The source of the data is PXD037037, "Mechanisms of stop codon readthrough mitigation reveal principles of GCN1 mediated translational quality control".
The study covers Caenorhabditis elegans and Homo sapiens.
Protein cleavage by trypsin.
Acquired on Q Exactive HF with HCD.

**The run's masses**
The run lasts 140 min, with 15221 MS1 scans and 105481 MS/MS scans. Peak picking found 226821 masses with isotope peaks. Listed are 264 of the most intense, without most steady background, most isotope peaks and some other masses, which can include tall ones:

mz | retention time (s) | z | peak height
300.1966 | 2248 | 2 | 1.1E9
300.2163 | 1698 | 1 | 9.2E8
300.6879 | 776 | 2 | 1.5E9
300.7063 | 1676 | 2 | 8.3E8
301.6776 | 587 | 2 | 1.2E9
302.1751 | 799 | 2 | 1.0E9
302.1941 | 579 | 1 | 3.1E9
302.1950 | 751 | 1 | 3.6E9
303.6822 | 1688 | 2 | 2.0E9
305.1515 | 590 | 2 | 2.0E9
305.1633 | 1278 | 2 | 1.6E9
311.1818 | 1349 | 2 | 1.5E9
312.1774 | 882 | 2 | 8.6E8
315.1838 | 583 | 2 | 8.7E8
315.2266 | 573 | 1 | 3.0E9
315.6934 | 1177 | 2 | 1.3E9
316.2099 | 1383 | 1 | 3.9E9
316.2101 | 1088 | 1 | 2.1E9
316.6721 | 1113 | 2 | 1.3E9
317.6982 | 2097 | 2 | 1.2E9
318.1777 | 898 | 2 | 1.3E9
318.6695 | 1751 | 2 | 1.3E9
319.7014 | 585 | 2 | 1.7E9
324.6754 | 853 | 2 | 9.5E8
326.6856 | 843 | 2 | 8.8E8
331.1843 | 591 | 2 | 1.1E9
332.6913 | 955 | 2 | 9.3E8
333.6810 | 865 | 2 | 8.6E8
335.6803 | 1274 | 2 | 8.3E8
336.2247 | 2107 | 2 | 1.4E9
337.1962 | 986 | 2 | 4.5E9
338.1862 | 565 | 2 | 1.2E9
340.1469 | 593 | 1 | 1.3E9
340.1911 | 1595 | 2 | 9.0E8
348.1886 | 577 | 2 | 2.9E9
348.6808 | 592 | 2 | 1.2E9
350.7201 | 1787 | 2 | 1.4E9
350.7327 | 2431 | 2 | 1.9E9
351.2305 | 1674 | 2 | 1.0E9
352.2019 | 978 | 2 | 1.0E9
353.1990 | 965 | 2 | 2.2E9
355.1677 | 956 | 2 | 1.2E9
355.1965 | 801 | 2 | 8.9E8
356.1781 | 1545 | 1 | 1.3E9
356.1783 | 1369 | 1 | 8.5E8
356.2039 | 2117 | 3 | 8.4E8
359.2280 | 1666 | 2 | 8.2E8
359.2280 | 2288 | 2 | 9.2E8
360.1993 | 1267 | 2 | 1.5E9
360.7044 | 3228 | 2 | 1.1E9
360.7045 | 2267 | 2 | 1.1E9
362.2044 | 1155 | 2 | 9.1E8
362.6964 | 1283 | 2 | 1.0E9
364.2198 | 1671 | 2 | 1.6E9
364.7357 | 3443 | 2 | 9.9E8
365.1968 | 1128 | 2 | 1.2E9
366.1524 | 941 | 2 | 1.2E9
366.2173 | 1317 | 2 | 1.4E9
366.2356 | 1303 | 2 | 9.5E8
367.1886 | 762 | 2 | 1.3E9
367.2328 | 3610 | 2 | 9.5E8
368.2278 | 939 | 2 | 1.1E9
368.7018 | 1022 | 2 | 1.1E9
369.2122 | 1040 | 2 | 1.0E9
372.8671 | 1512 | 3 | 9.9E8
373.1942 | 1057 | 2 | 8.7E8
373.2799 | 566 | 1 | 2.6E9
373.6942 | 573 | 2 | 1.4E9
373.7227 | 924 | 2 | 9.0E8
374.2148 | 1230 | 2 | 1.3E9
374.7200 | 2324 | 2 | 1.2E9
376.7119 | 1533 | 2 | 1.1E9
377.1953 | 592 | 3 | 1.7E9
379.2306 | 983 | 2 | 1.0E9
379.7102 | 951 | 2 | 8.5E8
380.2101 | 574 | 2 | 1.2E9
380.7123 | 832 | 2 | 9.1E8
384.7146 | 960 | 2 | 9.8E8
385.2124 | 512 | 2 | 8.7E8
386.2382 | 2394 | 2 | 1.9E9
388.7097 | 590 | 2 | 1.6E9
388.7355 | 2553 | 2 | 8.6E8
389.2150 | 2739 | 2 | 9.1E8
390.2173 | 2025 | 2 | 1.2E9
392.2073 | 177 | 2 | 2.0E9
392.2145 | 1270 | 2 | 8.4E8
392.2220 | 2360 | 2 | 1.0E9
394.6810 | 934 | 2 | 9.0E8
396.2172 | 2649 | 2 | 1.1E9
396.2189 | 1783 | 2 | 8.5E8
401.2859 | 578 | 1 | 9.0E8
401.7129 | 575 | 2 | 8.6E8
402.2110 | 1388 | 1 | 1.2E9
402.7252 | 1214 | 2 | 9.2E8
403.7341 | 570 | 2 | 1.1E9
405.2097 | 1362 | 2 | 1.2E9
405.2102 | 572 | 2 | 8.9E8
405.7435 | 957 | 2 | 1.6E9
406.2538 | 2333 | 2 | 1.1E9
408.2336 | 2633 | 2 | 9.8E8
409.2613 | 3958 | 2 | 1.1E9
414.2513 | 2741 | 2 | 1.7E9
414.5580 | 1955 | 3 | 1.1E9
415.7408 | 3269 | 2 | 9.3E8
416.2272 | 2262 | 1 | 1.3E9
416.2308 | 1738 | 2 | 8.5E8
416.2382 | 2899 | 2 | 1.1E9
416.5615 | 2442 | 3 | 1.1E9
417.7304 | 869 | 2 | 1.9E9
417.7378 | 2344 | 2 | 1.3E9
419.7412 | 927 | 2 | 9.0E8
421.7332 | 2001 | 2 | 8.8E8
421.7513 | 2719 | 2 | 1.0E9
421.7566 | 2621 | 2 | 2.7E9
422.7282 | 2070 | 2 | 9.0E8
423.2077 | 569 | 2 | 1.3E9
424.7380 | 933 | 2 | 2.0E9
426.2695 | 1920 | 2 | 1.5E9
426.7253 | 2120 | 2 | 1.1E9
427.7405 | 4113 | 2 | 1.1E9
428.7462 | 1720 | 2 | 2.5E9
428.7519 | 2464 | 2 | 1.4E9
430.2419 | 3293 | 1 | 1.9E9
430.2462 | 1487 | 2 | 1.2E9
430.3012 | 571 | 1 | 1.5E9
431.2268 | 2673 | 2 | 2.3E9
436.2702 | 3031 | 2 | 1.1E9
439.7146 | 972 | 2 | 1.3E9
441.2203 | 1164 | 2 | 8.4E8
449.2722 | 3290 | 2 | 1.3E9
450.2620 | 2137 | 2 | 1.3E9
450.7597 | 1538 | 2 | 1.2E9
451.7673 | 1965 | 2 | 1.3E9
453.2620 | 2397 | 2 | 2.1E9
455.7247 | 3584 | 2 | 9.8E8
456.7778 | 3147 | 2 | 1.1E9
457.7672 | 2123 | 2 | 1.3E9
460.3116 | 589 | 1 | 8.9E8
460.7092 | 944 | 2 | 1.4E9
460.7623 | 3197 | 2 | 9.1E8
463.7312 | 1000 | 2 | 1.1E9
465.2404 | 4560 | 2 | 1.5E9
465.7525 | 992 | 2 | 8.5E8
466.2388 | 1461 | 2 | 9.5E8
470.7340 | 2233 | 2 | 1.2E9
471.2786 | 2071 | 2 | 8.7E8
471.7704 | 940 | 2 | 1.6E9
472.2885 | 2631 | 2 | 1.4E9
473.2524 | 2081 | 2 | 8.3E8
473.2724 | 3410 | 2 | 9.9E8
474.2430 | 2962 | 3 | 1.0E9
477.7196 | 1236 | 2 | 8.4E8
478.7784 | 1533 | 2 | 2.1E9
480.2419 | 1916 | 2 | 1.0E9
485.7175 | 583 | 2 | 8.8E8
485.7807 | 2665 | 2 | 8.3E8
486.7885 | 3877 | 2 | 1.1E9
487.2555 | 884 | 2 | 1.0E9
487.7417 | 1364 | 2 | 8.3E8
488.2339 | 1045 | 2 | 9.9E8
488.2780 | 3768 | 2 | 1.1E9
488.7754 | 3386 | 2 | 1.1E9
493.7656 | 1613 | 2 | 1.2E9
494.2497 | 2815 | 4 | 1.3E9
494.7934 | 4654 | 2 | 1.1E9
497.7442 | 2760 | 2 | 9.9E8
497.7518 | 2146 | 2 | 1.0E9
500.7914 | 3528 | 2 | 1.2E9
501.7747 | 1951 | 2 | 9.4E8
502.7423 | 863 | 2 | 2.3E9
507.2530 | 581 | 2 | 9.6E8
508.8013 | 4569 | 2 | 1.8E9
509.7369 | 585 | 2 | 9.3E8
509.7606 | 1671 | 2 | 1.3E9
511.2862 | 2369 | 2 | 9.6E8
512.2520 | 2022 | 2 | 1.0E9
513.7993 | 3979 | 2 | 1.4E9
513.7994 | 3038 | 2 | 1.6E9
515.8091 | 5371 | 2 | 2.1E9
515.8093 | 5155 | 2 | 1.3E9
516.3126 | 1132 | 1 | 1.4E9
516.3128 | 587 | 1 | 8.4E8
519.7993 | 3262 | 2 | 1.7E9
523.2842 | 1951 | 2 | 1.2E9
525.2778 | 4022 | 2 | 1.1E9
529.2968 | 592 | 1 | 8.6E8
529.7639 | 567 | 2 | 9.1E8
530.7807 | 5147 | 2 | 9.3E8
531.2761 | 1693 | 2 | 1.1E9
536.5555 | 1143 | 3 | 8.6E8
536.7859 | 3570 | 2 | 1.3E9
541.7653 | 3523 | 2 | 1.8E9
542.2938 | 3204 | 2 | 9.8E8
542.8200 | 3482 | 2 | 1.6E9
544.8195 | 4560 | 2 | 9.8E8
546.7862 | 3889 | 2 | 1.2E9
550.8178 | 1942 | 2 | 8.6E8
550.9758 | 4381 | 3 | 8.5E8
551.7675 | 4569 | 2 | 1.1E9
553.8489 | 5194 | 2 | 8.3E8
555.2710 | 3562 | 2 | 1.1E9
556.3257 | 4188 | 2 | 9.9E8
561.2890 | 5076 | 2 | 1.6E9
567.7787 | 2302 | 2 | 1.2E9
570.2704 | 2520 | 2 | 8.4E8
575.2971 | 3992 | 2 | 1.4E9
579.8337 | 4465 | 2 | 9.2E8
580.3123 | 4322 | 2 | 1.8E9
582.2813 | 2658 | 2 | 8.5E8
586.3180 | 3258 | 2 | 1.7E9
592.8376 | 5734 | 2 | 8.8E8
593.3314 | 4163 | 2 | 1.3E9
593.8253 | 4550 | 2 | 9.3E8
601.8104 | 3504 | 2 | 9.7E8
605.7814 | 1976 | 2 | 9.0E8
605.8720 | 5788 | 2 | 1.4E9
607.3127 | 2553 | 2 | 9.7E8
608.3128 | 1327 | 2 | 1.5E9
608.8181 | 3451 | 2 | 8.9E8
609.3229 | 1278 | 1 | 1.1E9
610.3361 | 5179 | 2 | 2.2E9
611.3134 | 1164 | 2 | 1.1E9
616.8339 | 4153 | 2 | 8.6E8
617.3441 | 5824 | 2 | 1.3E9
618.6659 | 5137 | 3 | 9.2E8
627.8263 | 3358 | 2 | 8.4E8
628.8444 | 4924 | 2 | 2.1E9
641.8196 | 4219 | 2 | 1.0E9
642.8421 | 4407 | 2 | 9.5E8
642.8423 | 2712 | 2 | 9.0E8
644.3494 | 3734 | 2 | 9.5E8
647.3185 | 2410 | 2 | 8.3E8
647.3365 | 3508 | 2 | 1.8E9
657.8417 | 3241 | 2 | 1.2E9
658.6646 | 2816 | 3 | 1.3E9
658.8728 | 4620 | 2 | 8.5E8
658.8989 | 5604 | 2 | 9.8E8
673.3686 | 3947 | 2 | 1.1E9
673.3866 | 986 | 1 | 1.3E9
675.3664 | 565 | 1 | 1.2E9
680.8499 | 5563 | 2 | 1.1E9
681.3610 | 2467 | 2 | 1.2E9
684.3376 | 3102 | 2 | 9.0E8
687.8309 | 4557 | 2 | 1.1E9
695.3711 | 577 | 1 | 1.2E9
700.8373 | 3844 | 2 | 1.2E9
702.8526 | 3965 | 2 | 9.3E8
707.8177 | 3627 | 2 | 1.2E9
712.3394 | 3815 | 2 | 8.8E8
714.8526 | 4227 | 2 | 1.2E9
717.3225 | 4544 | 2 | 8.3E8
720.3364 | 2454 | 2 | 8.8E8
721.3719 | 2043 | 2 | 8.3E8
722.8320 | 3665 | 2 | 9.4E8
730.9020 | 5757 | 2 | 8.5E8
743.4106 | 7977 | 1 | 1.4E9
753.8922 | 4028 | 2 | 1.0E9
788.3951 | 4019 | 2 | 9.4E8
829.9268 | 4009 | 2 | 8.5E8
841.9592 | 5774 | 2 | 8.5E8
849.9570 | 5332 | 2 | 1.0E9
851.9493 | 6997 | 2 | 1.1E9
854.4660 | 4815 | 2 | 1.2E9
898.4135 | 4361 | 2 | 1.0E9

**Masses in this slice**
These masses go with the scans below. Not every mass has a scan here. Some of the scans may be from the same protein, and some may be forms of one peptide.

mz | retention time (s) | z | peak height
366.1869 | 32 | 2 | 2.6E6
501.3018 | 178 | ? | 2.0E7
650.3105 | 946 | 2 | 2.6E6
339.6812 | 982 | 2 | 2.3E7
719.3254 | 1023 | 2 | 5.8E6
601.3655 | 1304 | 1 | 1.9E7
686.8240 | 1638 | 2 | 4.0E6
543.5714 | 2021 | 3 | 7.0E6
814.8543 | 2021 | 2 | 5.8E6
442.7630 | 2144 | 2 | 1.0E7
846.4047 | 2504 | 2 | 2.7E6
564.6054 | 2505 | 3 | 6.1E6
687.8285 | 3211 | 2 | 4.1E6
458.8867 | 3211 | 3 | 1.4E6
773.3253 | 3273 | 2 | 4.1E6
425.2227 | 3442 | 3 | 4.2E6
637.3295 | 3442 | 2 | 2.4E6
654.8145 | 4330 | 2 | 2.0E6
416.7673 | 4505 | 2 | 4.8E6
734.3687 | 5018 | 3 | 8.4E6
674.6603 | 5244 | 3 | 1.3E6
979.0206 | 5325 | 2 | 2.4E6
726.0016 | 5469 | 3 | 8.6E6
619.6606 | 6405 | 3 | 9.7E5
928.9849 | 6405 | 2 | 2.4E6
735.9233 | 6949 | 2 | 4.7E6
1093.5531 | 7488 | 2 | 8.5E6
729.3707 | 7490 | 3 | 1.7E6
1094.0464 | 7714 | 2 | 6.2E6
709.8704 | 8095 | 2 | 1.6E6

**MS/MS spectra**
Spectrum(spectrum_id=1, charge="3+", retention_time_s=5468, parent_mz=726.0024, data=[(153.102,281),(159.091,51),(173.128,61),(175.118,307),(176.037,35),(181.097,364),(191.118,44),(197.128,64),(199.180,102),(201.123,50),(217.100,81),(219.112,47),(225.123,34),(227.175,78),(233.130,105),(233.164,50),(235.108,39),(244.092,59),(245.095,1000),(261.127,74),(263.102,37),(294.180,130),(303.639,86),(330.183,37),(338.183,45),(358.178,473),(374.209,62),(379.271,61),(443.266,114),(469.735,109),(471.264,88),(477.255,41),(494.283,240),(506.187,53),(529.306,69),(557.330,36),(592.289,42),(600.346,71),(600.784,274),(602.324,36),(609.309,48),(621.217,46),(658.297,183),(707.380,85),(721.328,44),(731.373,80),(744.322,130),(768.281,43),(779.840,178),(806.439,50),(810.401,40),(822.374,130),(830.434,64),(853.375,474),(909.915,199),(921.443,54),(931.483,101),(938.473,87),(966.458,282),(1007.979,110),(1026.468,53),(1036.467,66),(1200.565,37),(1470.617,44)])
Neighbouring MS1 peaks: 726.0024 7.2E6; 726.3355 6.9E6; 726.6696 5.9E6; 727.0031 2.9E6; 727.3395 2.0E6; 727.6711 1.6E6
Shortlist:
1. PM[Oxidation]LIFAGDDFDVTEDYRR - confident, 99%
Explained peaks:
b2	245.10
y14^2	853.38
b3	358.18
b2-64	181.10
y1	175.12
y16^2	966.46
y9^2	600.78
y3	494.28
y15^2	909.92
y10^2	658.30
y13^2	779.84
y6-17	822.37
b3-64	294.18
y12^2	744.32
a4	443.27
y7^2	469.74
M[Oxidation]L-28 internal	233.13
LI-28 internal	199.18
b4	471.26
y7	938.47
a2	217.10
LI internal	227.18
M[Oxidation]L internal	261.13
y8-17	1036.47
M[Oxidation]LI internal	374.21
VT-28 internal	173.13
AGD internal	244.09
y7-17	921.44
VT internal	201.12
y4	609.31
FA internal	219.11
y5-17	721.33
FA-28 internal	191.12
y12-17	1470.62
y3-17	477.26
DF-28 internal	235.11
y9	1200.57
a3	330.18
DF internal	263.10

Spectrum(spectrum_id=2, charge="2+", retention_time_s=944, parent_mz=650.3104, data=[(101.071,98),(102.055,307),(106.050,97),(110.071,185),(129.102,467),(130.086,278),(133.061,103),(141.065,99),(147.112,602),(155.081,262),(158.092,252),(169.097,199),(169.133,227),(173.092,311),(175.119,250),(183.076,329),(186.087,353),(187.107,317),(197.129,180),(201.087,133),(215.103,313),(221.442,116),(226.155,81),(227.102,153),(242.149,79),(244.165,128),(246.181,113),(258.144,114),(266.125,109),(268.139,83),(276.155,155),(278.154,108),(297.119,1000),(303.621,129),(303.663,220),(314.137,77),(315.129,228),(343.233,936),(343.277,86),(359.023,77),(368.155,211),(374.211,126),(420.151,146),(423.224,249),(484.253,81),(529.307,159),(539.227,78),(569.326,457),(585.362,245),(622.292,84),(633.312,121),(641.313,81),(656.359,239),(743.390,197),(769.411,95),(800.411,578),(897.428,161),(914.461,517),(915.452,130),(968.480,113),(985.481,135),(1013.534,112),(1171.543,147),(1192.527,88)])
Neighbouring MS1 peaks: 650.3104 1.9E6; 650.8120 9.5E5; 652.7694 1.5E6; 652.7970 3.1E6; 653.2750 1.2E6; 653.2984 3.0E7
Shortlist:
1. EANANGSSPEPVK - confident, 99%
Explained peaks:
b3-18	297.12
y3	343.23
y1	147.11
y8	800.41
y9	914.46
y1-18	129.10
y5	569.33
AN internal	186.09
b2-18	183.08
a2	173.09
a1	102.06
y1-17	130.09
AN-28 internal	158.09
PEPV internal	423.22
y6	656.36
b3	315.13
PV-28 internal	169.13
b4-18	368.16
y7	743.39
PV internal	197.13
y9-17	897.43
PE internal	227.10
b2	201.09
y2	246.18

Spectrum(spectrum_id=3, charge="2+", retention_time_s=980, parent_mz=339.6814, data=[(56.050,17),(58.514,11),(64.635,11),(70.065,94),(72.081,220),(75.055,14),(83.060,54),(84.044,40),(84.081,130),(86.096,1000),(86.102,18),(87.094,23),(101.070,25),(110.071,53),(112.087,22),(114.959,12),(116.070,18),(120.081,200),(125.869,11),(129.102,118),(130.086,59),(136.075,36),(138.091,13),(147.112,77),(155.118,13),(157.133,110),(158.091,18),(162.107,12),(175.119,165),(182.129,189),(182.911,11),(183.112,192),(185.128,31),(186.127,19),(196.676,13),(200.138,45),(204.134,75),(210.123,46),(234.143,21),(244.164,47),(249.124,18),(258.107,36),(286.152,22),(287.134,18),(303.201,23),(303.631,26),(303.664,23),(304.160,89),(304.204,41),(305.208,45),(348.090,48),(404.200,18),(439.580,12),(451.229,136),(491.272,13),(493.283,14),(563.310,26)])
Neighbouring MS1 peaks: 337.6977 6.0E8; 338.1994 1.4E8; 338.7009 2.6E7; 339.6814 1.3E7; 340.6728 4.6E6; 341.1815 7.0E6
Shortlist: unassigned

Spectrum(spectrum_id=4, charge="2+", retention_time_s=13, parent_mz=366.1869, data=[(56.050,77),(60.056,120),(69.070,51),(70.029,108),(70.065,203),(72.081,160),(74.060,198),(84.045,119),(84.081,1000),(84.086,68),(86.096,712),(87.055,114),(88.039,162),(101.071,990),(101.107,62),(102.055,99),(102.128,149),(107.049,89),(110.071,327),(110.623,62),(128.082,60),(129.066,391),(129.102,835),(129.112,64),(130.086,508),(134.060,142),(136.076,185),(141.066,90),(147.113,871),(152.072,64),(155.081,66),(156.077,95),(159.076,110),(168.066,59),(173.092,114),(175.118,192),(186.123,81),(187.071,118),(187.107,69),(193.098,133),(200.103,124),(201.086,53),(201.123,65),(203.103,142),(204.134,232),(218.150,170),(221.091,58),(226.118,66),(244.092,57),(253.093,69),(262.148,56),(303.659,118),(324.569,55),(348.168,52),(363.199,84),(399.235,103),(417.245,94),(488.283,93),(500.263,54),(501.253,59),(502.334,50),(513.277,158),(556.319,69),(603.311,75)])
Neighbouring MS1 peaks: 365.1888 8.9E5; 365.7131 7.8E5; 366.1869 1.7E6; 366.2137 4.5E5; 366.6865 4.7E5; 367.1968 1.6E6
Shortlist:
1. GADAAQAK - probable, 95%
Explained peaks:
K-17 immonium	84.08
a2	101.07
y1	147.11
y1-18	129.10
y1-17	130.09
b2	129.07
y2	218.15
D immonium	88.04
Q-17 immonium	84.05
y4-18	399.24
y4	417.25
y5	488.28
y6	603.31
y2-17	201.12
K immonium	101.11
b3	244.09

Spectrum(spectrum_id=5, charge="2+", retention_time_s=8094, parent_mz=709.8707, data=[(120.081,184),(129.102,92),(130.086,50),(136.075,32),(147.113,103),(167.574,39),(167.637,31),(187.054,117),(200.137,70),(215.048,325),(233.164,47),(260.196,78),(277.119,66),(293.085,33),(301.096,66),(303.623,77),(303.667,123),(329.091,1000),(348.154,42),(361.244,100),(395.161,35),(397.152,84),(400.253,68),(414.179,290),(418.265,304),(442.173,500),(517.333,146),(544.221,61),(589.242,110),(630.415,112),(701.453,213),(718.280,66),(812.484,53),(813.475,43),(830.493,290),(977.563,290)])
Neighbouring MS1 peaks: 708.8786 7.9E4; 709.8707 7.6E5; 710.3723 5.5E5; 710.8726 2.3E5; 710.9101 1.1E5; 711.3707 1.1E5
Shortlist:
1. C[Pyro-carbamidomethyl]ANLFEALVGTLK - likely, 75%
Explained peaks:
b3	329.09
b4	442.17
b2	215.05
y4	418.27
a4	414.18
y8	830.49
y9	977.56
y7	701.45
F immonium	120.08
y5	517.33
a2	187.05
y6	630.42
b5	589.24
y1	147.11
y3	361.24
y1-18	129.10
y2	260.20
y4-18	400.25
a3	301.10
FE internal	277.12
b6	718.28
y8-18	812.48
y1-17	130.09
y8-17	813.48
FEA internal	348.15

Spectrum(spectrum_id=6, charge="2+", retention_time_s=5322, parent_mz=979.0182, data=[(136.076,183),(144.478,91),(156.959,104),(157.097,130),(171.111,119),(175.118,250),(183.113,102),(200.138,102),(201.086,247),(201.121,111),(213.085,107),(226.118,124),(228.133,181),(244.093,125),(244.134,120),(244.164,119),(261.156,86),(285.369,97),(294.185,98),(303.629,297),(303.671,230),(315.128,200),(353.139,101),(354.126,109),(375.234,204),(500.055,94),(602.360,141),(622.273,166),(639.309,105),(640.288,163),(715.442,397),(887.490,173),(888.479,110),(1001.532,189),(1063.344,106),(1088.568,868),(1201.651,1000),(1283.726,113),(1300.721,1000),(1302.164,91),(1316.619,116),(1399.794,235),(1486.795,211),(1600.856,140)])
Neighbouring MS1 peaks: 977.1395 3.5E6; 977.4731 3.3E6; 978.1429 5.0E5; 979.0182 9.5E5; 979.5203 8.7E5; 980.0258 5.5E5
Shortlist:
1. GVAENSVVISNGDINLSLR - confident, 99%
Explained peaks:
y11	1201.65
y12	1300.72
y10	1088.57
y6	715.44
y1	175.12
AE internal	201.09
y13	1399.79
y3	375.23
AEN internal	315.13
y9	1001.53
b3	228.13
y8	887.49
b7-17	640.29
y5	602.36
y15	1600.86
b2	157.10
EN internal	244.09
VA internal	171.11
IS internal	201.12
b7-18	639.31
IS-18 internal	183.11
a3	200.14

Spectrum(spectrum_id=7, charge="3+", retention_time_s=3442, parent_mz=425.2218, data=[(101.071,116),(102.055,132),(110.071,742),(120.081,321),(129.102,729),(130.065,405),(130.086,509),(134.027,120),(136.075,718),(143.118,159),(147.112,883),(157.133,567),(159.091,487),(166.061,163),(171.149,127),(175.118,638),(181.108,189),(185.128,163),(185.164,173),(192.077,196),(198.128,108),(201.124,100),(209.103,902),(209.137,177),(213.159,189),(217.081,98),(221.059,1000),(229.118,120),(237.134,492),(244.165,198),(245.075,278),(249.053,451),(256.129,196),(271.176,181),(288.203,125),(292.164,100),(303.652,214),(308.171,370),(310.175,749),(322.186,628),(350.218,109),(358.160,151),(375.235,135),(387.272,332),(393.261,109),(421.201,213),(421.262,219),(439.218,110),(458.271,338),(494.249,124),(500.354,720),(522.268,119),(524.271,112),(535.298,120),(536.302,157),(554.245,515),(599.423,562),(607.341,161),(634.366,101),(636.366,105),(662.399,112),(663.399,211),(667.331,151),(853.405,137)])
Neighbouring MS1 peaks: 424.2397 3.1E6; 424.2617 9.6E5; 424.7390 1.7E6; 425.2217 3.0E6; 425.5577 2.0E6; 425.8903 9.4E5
Shortlist:
1. LAHVWLDEYK - confident, 99%
Explained peaks:
y1	147.11
y2	310.18
H immonium	110.07
y1-18	129.10
Y immonium	136.08
b3	322.19
a2	157.13
y4	554.25
y1-17	130.09
W immonium	159.09
AHV internal	308.17
b2	185.13
LDE internal	358.16
y5	667.33
y6	853.41
E immonium	102.06
AHVW internal	494.25
y3	439.22
y2-18	292.16

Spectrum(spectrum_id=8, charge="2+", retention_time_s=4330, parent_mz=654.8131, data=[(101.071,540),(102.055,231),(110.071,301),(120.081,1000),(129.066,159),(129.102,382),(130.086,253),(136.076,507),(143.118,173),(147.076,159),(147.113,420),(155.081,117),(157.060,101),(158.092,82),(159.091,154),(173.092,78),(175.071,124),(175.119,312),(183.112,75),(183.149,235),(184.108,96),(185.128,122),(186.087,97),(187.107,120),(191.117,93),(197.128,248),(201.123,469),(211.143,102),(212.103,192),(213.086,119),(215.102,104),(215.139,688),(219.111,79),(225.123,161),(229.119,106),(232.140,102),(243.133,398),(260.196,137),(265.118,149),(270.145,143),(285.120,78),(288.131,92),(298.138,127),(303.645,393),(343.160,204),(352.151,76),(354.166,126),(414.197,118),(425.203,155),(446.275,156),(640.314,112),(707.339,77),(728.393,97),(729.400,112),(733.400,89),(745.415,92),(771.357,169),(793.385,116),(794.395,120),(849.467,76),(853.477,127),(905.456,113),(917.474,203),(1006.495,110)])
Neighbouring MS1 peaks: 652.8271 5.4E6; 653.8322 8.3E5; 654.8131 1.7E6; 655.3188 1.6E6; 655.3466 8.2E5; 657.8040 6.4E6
Shortlist:
1. SSQTGDWTWLK - confident, 99%
Explained peaks:
Q immonium	101.07
y1	147.11
y1-18	129.10
y1-17	130.09
a2	147.08
y3	446.28
W immonium	159.09
y2	260.20
b2	175.07
y7	905.46
y8	1006.50
b2-18	157.06
y5	733.40
b3-18	285.12

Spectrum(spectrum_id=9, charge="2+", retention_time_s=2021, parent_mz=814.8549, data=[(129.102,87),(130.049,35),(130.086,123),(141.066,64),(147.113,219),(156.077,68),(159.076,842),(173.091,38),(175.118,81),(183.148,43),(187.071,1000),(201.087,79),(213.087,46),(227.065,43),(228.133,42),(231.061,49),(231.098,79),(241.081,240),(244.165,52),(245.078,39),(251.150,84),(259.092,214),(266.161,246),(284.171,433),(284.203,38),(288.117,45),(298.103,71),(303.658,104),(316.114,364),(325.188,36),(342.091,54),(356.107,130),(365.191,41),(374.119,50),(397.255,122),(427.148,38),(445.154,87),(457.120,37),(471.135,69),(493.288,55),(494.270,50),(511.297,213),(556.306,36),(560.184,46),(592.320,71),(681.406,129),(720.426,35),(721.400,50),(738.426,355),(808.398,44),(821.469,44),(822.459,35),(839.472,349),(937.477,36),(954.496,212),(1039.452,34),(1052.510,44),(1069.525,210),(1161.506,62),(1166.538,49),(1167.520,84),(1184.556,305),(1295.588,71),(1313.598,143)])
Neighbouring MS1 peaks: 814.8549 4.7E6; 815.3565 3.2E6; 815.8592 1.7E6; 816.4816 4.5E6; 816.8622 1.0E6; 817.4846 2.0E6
Shortlist:
1. DAEEDDDTGGINLHK - confident, 99%
Explained peaks:
b2	187.07
a2	159.08
y2	284.17
b3	316.11
y7	738.43
y8	839.47
y11	1184.56
y2-18	266.16
EE-18 internal	241.08
y1	147.11
EE internal	259.09
y4	511.30
y9	954.50
y10	1069.53
y12	1313.60
EED-18 internal	356.11
y6	681.41
y1-17	130.09
y3	397.26
b4	445.15
y1-18	129.10
LH internal	251.15
y11-17	1167.52
EE-28 internal	231.10
AE internal	201.09
y12-18	1295.59
b3-18	298.10
y4-18	493.29
y7-17	721.40
EED internal	374.12
y4-17	494.27
y11-18	1166.54
DD internal	231.06
b5	560.18
a3	288.12
y8-18	821.47
ED-18 internal	227.07
IN internal	228.13
NLH internal	365.19
ED internal	245.08
b4-18	427.15
AE-28 internal	173.09
y9-17	937.48

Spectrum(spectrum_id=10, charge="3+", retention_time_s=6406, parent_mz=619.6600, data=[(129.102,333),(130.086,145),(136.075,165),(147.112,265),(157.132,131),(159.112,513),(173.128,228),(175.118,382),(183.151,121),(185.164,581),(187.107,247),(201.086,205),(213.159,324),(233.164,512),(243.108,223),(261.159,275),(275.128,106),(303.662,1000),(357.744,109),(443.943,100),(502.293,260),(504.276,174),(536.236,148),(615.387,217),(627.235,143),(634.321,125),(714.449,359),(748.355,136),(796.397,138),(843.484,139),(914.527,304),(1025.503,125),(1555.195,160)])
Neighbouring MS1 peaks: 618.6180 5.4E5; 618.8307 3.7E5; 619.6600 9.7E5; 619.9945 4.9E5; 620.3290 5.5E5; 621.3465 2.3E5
Shortlist:
1. SVQNDSQAIAEVLNQLK - probable, 90%
Explained peaks:
a2	159.11
y6	714.45
y1-18	129.10
y8	914.53
y1	147.11
y4	502.29
b2	187.11
y5	615.39
y1-17	130.09
y7	843.48

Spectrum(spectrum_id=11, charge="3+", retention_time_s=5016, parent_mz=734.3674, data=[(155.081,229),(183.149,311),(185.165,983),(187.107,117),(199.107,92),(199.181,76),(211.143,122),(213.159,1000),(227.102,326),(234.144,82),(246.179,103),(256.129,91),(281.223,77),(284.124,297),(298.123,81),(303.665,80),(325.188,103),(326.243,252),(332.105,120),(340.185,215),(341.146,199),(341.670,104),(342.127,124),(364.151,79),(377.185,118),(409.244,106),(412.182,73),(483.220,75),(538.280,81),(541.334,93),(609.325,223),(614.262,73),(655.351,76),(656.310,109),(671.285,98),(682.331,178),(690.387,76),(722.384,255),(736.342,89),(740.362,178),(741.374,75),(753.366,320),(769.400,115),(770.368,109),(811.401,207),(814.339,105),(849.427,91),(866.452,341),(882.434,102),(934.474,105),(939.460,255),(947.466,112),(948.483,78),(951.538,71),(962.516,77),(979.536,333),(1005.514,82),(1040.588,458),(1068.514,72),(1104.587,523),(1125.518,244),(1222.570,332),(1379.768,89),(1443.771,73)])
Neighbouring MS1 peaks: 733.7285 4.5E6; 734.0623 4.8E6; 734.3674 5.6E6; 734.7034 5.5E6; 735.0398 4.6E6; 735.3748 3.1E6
Shortlist:
1. PLNYGHALLPGEGAAMAEYVK - confident, 99%
Explained peaks:
b8	866.45
b9	979.54
y12	1222.57
b7	753.37
a2	183.15
PGE internal	284.12
y9	939.46
b15-18^2	722.38
y11	1125.52
y5	609.33
y7	811.40
PGEG internal	341.15
y6	740.36
b6	682.33
b2	211.14
b7^2	377.19
y3	409.24
b6^2	341.67
b3	325.19
y2	246.18
y8	882.43
b8-17	849.43
b7-17	736.34
y4	538.28
AEY internal	364.15
b9-17	962.52
PGEGAA internal	483.22
PGEGA internal	412.18
y10	1068.51
a9	951.54

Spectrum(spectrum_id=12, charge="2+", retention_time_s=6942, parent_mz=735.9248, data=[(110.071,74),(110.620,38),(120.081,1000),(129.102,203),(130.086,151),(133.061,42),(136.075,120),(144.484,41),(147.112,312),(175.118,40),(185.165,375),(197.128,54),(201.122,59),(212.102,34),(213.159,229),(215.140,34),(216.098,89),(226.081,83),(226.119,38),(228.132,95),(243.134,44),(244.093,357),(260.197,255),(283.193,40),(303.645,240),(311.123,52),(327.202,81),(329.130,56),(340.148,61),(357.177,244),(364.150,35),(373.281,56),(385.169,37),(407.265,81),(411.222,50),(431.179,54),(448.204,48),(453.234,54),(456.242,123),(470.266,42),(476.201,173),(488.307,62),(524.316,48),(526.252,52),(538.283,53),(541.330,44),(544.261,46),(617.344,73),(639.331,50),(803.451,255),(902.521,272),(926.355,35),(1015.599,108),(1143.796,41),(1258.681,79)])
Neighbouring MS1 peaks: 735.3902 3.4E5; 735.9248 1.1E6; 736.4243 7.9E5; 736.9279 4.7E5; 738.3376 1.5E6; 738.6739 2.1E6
Shortlist:
1. VLNELVSVEDLLK - confident, 99%
Explained peaks:
a2	185.17
y1	147.11
y8	902.52
y2	260.20
y7	803.45
LNE internal	357.18
b2	213.16
y1-18	129.10
y1-17	130.09
b4	456.24
y9	1015.60
b3	327.20
y11	1258.68
y5	617.34
y4	488.31
y3	373.28
SVED internal	431.18

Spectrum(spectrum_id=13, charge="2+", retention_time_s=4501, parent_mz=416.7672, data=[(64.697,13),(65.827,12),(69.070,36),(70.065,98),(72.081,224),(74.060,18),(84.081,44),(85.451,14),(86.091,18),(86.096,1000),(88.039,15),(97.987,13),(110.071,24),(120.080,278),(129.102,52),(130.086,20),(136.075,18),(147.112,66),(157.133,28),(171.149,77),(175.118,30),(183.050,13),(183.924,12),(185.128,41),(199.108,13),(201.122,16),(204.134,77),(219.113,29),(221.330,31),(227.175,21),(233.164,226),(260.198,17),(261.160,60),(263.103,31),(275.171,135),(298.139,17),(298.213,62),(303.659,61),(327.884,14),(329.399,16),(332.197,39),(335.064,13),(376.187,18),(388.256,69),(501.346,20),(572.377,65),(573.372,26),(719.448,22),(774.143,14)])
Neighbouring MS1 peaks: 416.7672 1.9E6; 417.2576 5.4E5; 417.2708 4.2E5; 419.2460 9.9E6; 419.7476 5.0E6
Shortlist:
1. IFALLAGK - probable, 90%
Explained peaks:
L/I immonium	86.10
F immonium	120.08
a2	233.16
y3	275.17
y2	204.13
y4	388.26
y1	147.11
y6	572.38
ALL internal	298.21
b2	261.16
y1-18	129.10
K-17 immonium	84.08
AL internal	185.13
b3	332.20
FA internal	219.11
AL-28 internal	157.13
y7	719.45
LL internal	227.18
y1-17	130.09

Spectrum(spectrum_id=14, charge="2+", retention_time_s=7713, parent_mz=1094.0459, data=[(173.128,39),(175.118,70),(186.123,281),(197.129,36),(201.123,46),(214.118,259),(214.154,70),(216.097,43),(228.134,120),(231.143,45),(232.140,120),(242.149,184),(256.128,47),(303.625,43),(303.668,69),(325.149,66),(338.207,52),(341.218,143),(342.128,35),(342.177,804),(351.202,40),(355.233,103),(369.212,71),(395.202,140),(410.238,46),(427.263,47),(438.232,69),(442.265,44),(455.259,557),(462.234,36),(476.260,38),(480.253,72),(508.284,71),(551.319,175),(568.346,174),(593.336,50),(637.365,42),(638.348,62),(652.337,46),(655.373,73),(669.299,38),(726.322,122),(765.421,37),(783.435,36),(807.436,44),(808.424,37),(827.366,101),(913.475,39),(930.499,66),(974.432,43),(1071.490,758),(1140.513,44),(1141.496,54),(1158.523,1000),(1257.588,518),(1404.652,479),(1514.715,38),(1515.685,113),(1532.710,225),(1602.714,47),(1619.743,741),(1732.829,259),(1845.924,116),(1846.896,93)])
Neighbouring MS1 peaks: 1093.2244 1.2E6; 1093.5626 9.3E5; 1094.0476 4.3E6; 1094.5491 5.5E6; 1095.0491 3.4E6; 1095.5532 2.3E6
Shortlist: unknown

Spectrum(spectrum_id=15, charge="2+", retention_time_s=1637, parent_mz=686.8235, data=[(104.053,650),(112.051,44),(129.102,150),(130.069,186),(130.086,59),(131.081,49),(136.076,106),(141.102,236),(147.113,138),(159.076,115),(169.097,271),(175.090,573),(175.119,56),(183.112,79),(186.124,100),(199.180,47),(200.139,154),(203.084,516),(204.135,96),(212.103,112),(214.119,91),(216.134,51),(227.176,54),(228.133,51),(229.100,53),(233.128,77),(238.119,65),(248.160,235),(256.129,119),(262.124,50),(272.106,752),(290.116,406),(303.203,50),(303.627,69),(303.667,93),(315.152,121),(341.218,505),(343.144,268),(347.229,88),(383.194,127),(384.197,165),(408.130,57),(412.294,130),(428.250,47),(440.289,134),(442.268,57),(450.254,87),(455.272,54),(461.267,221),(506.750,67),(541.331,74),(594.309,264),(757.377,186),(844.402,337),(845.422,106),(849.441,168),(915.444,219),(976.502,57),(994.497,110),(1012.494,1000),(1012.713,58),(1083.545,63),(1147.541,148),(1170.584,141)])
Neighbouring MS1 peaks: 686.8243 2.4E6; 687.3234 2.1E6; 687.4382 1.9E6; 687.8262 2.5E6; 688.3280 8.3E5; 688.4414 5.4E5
Shortlist:
1. MASAPASYGSTTTK - confident, 99%
Explained peaks:
y10	1012.49
b3-18	272.11
M immonium	104.05
a2	175.09
b2	203.08
b3	290.12
y8	844.40
AP internal	169.10
b4-18	343.14
y6	594.31
AP-28 internal	141.10
y2	248.16
y9	915.44
y7	757.38
y1-18	129.10
y1	147.11
SAP internal	256.13
AS internal	159.08
y10-18	994.50
Y immonium	136.08
y4	450.25
y10^2	506.75
SAP-18 internal	238.12
y11	1083.55
y1-17	130.09
a3	262.12
AS-28 internal	131.08

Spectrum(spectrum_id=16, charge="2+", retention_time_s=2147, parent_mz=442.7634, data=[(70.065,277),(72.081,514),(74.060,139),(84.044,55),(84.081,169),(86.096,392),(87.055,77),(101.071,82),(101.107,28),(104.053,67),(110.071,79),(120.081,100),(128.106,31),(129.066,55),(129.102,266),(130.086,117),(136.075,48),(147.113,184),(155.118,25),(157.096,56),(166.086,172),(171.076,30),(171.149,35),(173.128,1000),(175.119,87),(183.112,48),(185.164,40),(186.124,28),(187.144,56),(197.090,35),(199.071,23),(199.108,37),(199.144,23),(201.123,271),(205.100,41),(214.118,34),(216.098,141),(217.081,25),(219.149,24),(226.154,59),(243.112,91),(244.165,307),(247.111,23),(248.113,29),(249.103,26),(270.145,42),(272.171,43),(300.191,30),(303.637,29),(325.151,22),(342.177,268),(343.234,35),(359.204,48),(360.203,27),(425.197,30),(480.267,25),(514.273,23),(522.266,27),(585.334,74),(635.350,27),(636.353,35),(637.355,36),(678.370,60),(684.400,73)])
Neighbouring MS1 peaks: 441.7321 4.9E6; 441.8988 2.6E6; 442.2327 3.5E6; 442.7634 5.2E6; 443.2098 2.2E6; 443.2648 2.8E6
Shortlist:
1. SLVNQVPK - probable, 95%
Explained peaks:
a2	173.13
V immonium	72.08
L/I immonium	86.10
y2	244.17
P immonium	70.07
b2	201.12
VNQ internal	342.18
y1-18	129.10
y1	147.11
K-17 immonium	84.08
y1-17	130.09
Q immonium	101.07
N immonium	87.06
y5	585.33
y6	684.40
y2-18	226.15
Q-17 immonium	84.04
b2-18	183.11
y3	343.23
VN internal	214.12
b3	300.19
VN-28 internal	186.12
K immonium	101.11

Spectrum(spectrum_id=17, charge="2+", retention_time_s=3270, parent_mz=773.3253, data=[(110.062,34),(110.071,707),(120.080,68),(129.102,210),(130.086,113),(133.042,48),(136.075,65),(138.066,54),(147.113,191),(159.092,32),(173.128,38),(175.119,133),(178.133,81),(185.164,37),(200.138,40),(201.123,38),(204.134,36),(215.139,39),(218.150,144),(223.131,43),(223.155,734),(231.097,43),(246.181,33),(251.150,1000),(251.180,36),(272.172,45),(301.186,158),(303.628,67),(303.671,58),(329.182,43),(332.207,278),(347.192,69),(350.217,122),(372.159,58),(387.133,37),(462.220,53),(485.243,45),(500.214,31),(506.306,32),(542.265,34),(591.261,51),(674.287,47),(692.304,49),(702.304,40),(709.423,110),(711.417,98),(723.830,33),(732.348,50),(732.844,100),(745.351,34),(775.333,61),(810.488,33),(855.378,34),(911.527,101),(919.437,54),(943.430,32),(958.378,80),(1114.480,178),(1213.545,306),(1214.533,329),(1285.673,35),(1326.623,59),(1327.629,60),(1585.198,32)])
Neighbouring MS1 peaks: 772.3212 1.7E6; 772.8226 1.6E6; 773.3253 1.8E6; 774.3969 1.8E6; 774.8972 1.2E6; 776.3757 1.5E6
Shortlist:
1. SDC[Carbamidomethyl]SLFM[Oxidation]FGSHNK - likely, 65%
2. C[Carbamidomethyl]KC[Carbamidomethyl]GPGYEFNDAK - unlikely, 5%
More than one sequence is compatible with the scan.
Explained peaks (best match):
H immonium	110.07
y1-18	129.10
y1	147.11
y1-17	130.09
F immonium	120.08
y8-64	919.44
C(cam) immonium	133.04
y4	485.24
y5	542.27

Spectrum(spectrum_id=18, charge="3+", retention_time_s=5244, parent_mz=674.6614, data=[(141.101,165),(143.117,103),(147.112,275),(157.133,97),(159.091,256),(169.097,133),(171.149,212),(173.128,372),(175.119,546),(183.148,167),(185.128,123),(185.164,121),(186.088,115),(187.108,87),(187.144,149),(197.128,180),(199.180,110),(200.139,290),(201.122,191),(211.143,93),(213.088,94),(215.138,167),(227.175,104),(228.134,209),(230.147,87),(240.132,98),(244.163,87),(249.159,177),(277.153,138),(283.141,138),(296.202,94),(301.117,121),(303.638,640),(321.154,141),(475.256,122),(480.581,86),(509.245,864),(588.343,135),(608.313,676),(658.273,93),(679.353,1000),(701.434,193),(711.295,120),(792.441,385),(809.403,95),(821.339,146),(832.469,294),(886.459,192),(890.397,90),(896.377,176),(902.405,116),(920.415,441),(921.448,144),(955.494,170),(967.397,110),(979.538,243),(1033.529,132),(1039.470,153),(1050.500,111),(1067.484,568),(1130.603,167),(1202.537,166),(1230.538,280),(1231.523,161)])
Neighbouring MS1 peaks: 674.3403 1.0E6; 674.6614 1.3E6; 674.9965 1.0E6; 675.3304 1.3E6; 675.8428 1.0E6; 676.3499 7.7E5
Shortlist:
1. EEQRDYVFYLAVGNYR - confident, 99%
Explained peaks:
y6	679.35
y4	509.25
y5	608.31
b8	1067.48
y1	175.12
b7	920.42
y7	792.44
b9	1230.54
AVG internal	228.13
YL-28 internal	249.16
y8	955.49
a9	1202.54
b6	821.34
y2-17	321.15
YL internal	277.15
LA internal	185.13
b7-18	902.41
LA-28 internal	157.13
y13-18^2	809.40
b5	658.27

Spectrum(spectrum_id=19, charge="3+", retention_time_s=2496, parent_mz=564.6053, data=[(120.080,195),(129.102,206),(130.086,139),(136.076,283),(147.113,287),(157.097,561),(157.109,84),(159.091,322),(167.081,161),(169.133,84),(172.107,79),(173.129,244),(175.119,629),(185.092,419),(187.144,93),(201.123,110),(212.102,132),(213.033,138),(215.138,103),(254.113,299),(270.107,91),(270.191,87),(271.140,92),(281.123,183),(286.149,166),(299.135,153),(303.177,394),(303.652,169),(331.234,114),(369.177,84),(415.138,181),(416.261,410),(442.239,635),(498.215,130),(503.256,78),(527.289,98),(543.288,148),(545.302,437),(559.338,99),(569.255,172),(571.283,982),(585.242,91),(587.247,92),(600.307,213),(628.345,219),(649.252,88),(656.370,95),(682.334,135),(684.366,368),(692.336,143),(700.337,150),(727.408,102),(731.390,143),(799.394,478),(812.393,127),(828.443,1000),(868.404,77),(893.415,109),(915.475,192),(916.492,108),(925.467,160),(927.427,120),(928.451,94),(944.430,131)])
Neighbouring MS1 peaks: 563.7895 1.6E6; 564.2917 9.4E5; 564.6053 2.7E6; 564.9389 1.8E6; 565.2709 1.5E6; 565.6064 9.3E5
Shortlist:
1. RIGDELDSNM[Oxidation]ELQR - confident, 99%
Explained peaks:
b5	571.28
b4	442.24
y1	175.12
b7	799.39
y4	545.30
y3	416.26
y2	303.18
b6	684.37
y5-64	628.35
b5^2	286.15
a5	543.29
y5	692.34
y7	893.42
y4-18	527.29
a6	656.37
b2	270.19
y1-18	157.11
b8-18	868.40

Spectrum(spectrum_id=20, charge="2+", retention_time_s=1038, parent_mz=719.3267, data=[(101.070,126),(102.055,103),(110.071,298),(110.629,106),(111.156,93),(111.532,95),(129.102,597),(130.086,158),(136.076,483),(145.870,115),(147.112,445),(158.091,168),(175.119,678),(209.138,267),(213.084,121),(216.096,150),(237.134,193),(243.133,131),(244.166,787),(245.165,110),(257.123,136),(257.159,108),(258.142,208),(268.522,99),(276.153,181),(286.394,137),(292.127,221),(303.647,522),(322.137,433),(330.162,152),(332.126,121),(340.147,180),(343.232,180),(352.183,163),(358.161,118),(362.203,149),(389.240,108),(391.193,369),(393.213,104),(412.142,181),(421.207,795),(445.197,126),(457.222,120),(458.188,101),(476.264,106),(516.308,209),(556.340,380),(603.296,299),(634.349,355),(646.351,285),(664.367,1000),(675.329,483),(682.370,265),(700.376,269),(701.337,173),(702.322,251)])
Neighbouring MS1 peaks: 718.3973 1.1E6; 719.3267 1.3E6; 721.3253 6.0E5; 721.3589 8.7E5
Shortlist: unidentified

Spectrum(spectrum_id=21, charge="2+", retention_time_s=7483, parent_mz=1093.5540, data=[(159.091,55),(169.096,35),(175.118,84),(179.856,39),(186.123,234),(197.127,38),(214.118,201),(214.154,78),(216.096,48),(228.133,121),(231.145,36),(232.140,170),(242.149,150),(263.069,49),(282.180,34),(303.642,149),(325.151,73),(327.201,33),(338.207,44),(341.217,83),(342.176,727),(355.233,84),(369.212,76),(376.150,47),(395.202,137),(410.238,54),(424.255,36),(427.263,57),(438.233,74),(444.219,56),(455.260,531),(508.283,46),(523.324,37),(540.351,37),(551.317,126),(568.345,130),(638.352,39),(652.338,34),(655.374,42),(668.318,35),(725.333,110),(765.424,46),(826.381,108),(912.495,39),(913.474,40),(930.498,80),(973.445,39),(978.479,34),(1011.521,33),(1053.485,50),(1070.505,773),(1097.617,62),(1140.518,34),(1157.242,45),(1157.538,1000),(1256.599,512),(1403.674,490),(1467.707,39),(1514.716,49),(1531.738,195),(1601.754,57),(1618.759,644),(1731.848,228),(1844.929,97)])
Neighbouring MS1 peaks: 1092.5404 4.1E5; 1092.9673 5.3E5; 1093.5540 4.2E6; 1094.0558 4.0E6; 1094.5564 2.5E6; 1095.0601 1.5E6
Shortlist:
1. NVQLLSQFVSPFTGC[Carbamidomethyl]IYGR - confident, 99%
Explained peaks:
y10	1157.54
y9	1070.51
b3	342.18
y14	1618.76
b4	455.26
y11	1256.60
y12	1403.67
a2	186.12
y15	1731.85
b2	214.12
y13	1531.74
y2	232.14
QL internal	242.15
y3	395.20
b5	568.35
b5-17	551.32
VQ internal	228.13
y6	725.33
y7	826.38
y16	1844.93
y1	175.12
QLL internal	355.23
VQL internal	341.22
b8	930.50
QL-28 internal	214.15
b4-17	438.23
b3-17	325.15
a4	427.26
y9-17	1053.49
y13-17	1514.72
SQ internal	216.10
b7-18	765.42
y4	508.28
b6	655.37
b8-17	913.47
y8	973.45
b6-17	638.35
b8-18	912.50
a5	540.35
y5	668.32
y17-17^2	978.48
y10-17	1140.52

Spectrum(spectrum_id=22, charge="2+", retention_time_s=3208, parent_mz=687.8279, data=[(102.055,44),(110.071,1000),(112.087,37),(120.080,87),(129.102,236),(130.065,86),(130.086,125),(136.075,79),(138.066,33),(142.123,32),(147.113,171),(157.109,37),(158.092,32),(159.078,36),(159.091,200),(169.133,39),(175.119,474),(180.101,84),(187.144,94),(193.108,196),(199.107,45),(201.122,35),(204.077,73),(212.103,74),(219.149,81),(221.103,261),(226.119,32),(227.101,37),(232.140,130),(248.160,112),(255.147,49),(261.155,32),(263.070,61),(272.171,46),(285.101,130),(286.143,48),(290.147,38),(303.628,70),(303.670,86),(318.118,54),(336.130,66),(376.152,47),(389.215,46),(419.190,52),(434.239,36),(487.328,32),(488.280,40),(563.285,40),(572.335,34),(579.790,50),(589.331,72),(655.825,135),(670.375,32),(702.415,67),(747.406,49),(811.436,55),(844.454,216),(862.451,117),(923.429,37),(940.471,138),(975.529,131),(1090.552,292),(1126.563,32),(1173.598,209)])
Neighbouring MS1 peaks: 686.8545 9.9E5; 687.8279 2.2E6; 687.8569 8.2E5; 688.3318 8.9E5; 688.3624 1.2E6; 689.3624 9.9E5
Shortlist:
1. HM[Oxidation]DLC[Carbamidomethyl]LTVVDR - confident, 99%
Explained peaks:
H immonium	110.07
y1	175.12
y9	1090.55
b2-64	221.10
y10-64	1173.60
precursor-64^2	655.83
y8	975.53
b2	285.10
y7	862.45
y5	589.33
y6	702.42
b3-64	336.13
M[Oxidation]DL internal	376.15
y3	389.22
y4	488.28
y2	290.15
y1-18	157.11
R-17 immonium	112.09
y1-17	158.09

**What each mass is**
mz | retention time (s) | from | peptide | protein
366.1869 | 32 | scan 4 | GADAAQAK | GALNT2
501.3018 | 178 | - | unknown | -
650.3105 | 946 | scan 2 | EANANGSSPEPVK | MAP7D1
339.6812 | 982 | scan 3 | unknown | -
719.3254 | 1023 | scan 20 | unknown | -
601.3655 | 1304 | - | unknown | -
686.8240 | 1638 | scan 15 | MASAPASYGSTTTK | SCFD1
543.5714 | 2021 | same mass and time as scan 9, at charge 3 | DAEEDDDTGGINLHK | DDX10
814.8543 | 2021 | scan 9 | DAEEDDDTGGINLHK | DDX10
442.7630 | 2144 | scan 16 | SLVNQVPK | EIF3F
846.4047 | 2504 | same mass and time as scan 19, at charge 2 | RIGDELDSNM[Oxidation]ELQR | BAX
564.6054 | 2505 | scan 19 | RIGDELDSNM[Oxidation]ELQR | BAX
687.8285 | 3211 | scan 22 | HM[Oxidation]DLC[Carbamidomethyl]LTVVDR | GALNT2
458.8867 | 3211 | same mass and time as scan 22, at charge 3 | HM[Oxidation]DLC[Carbamidomethyl]LTVVDR | GALNT2
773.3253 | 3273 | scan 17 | SDC[Carbamidomethyl]SLFM[Oxidation]FGSHNK (uncertain) | RPF2, if the peptide is right
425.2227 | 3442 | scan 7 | LAHVWLDEYK | GALNT11
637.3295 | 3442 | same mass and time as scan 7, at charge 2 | LAHVWLDEYK | GALNT11
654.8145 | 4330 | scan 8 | SSQTGDWTWLK | EDRF1
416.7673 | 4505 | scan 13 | IFALLAGK | -
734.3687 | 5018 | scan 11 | PLNYGHALLPGEGAAMAEYVK | NKAP
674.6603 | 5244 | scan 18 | EEQRDYVFYLAVGNYR | FIS1
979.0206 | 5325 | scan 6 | GVAENSVVISNGDINLSLR | COIL
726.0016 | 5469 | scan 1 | PM[Oxidation]LIFAGDDFDVTEDYRR | RPF2
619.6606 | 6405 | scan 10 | SVQNDSQAIAEVLNQLK | DSP
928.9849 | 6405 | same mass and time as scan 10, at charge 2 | SVQNDSQAIAEVLNQLK | DSP
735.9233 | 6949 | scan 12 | VLNELVSVEDLLK | FIS1
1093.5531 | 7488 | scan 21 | NVQLLSQFVSPFTGC[Carbamidomethyl]IYGR | MRPS18C
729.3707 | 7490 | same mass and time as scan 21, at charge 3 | NVQLLSQFVSPFTGC[Carbamidomethyl]IYGR | MRPS18C
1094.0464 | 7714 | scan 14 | unknown | -
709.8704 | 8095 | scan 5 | C[Pyro-carbamidomethyl]ANLFEALVGTLK (uncertain) | ABRACL, if the peptide is right

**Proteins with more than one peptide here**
- Scans 4 and 22: 2 peptides of Polypeptide N-acetylgalactosaminyltransferase 2 (GALNT2, Q10471, Homo sapiens). These scans cover residues 211-218 and 492-502 of its 571 residues.
- Scans 12 and 18: 2 peptides of Mitochondrial fission 1 protein (FIS1, Q9Y3D6, Homo sapiens). These scans cover residues 4-16 and 68-83 of its 152 residues.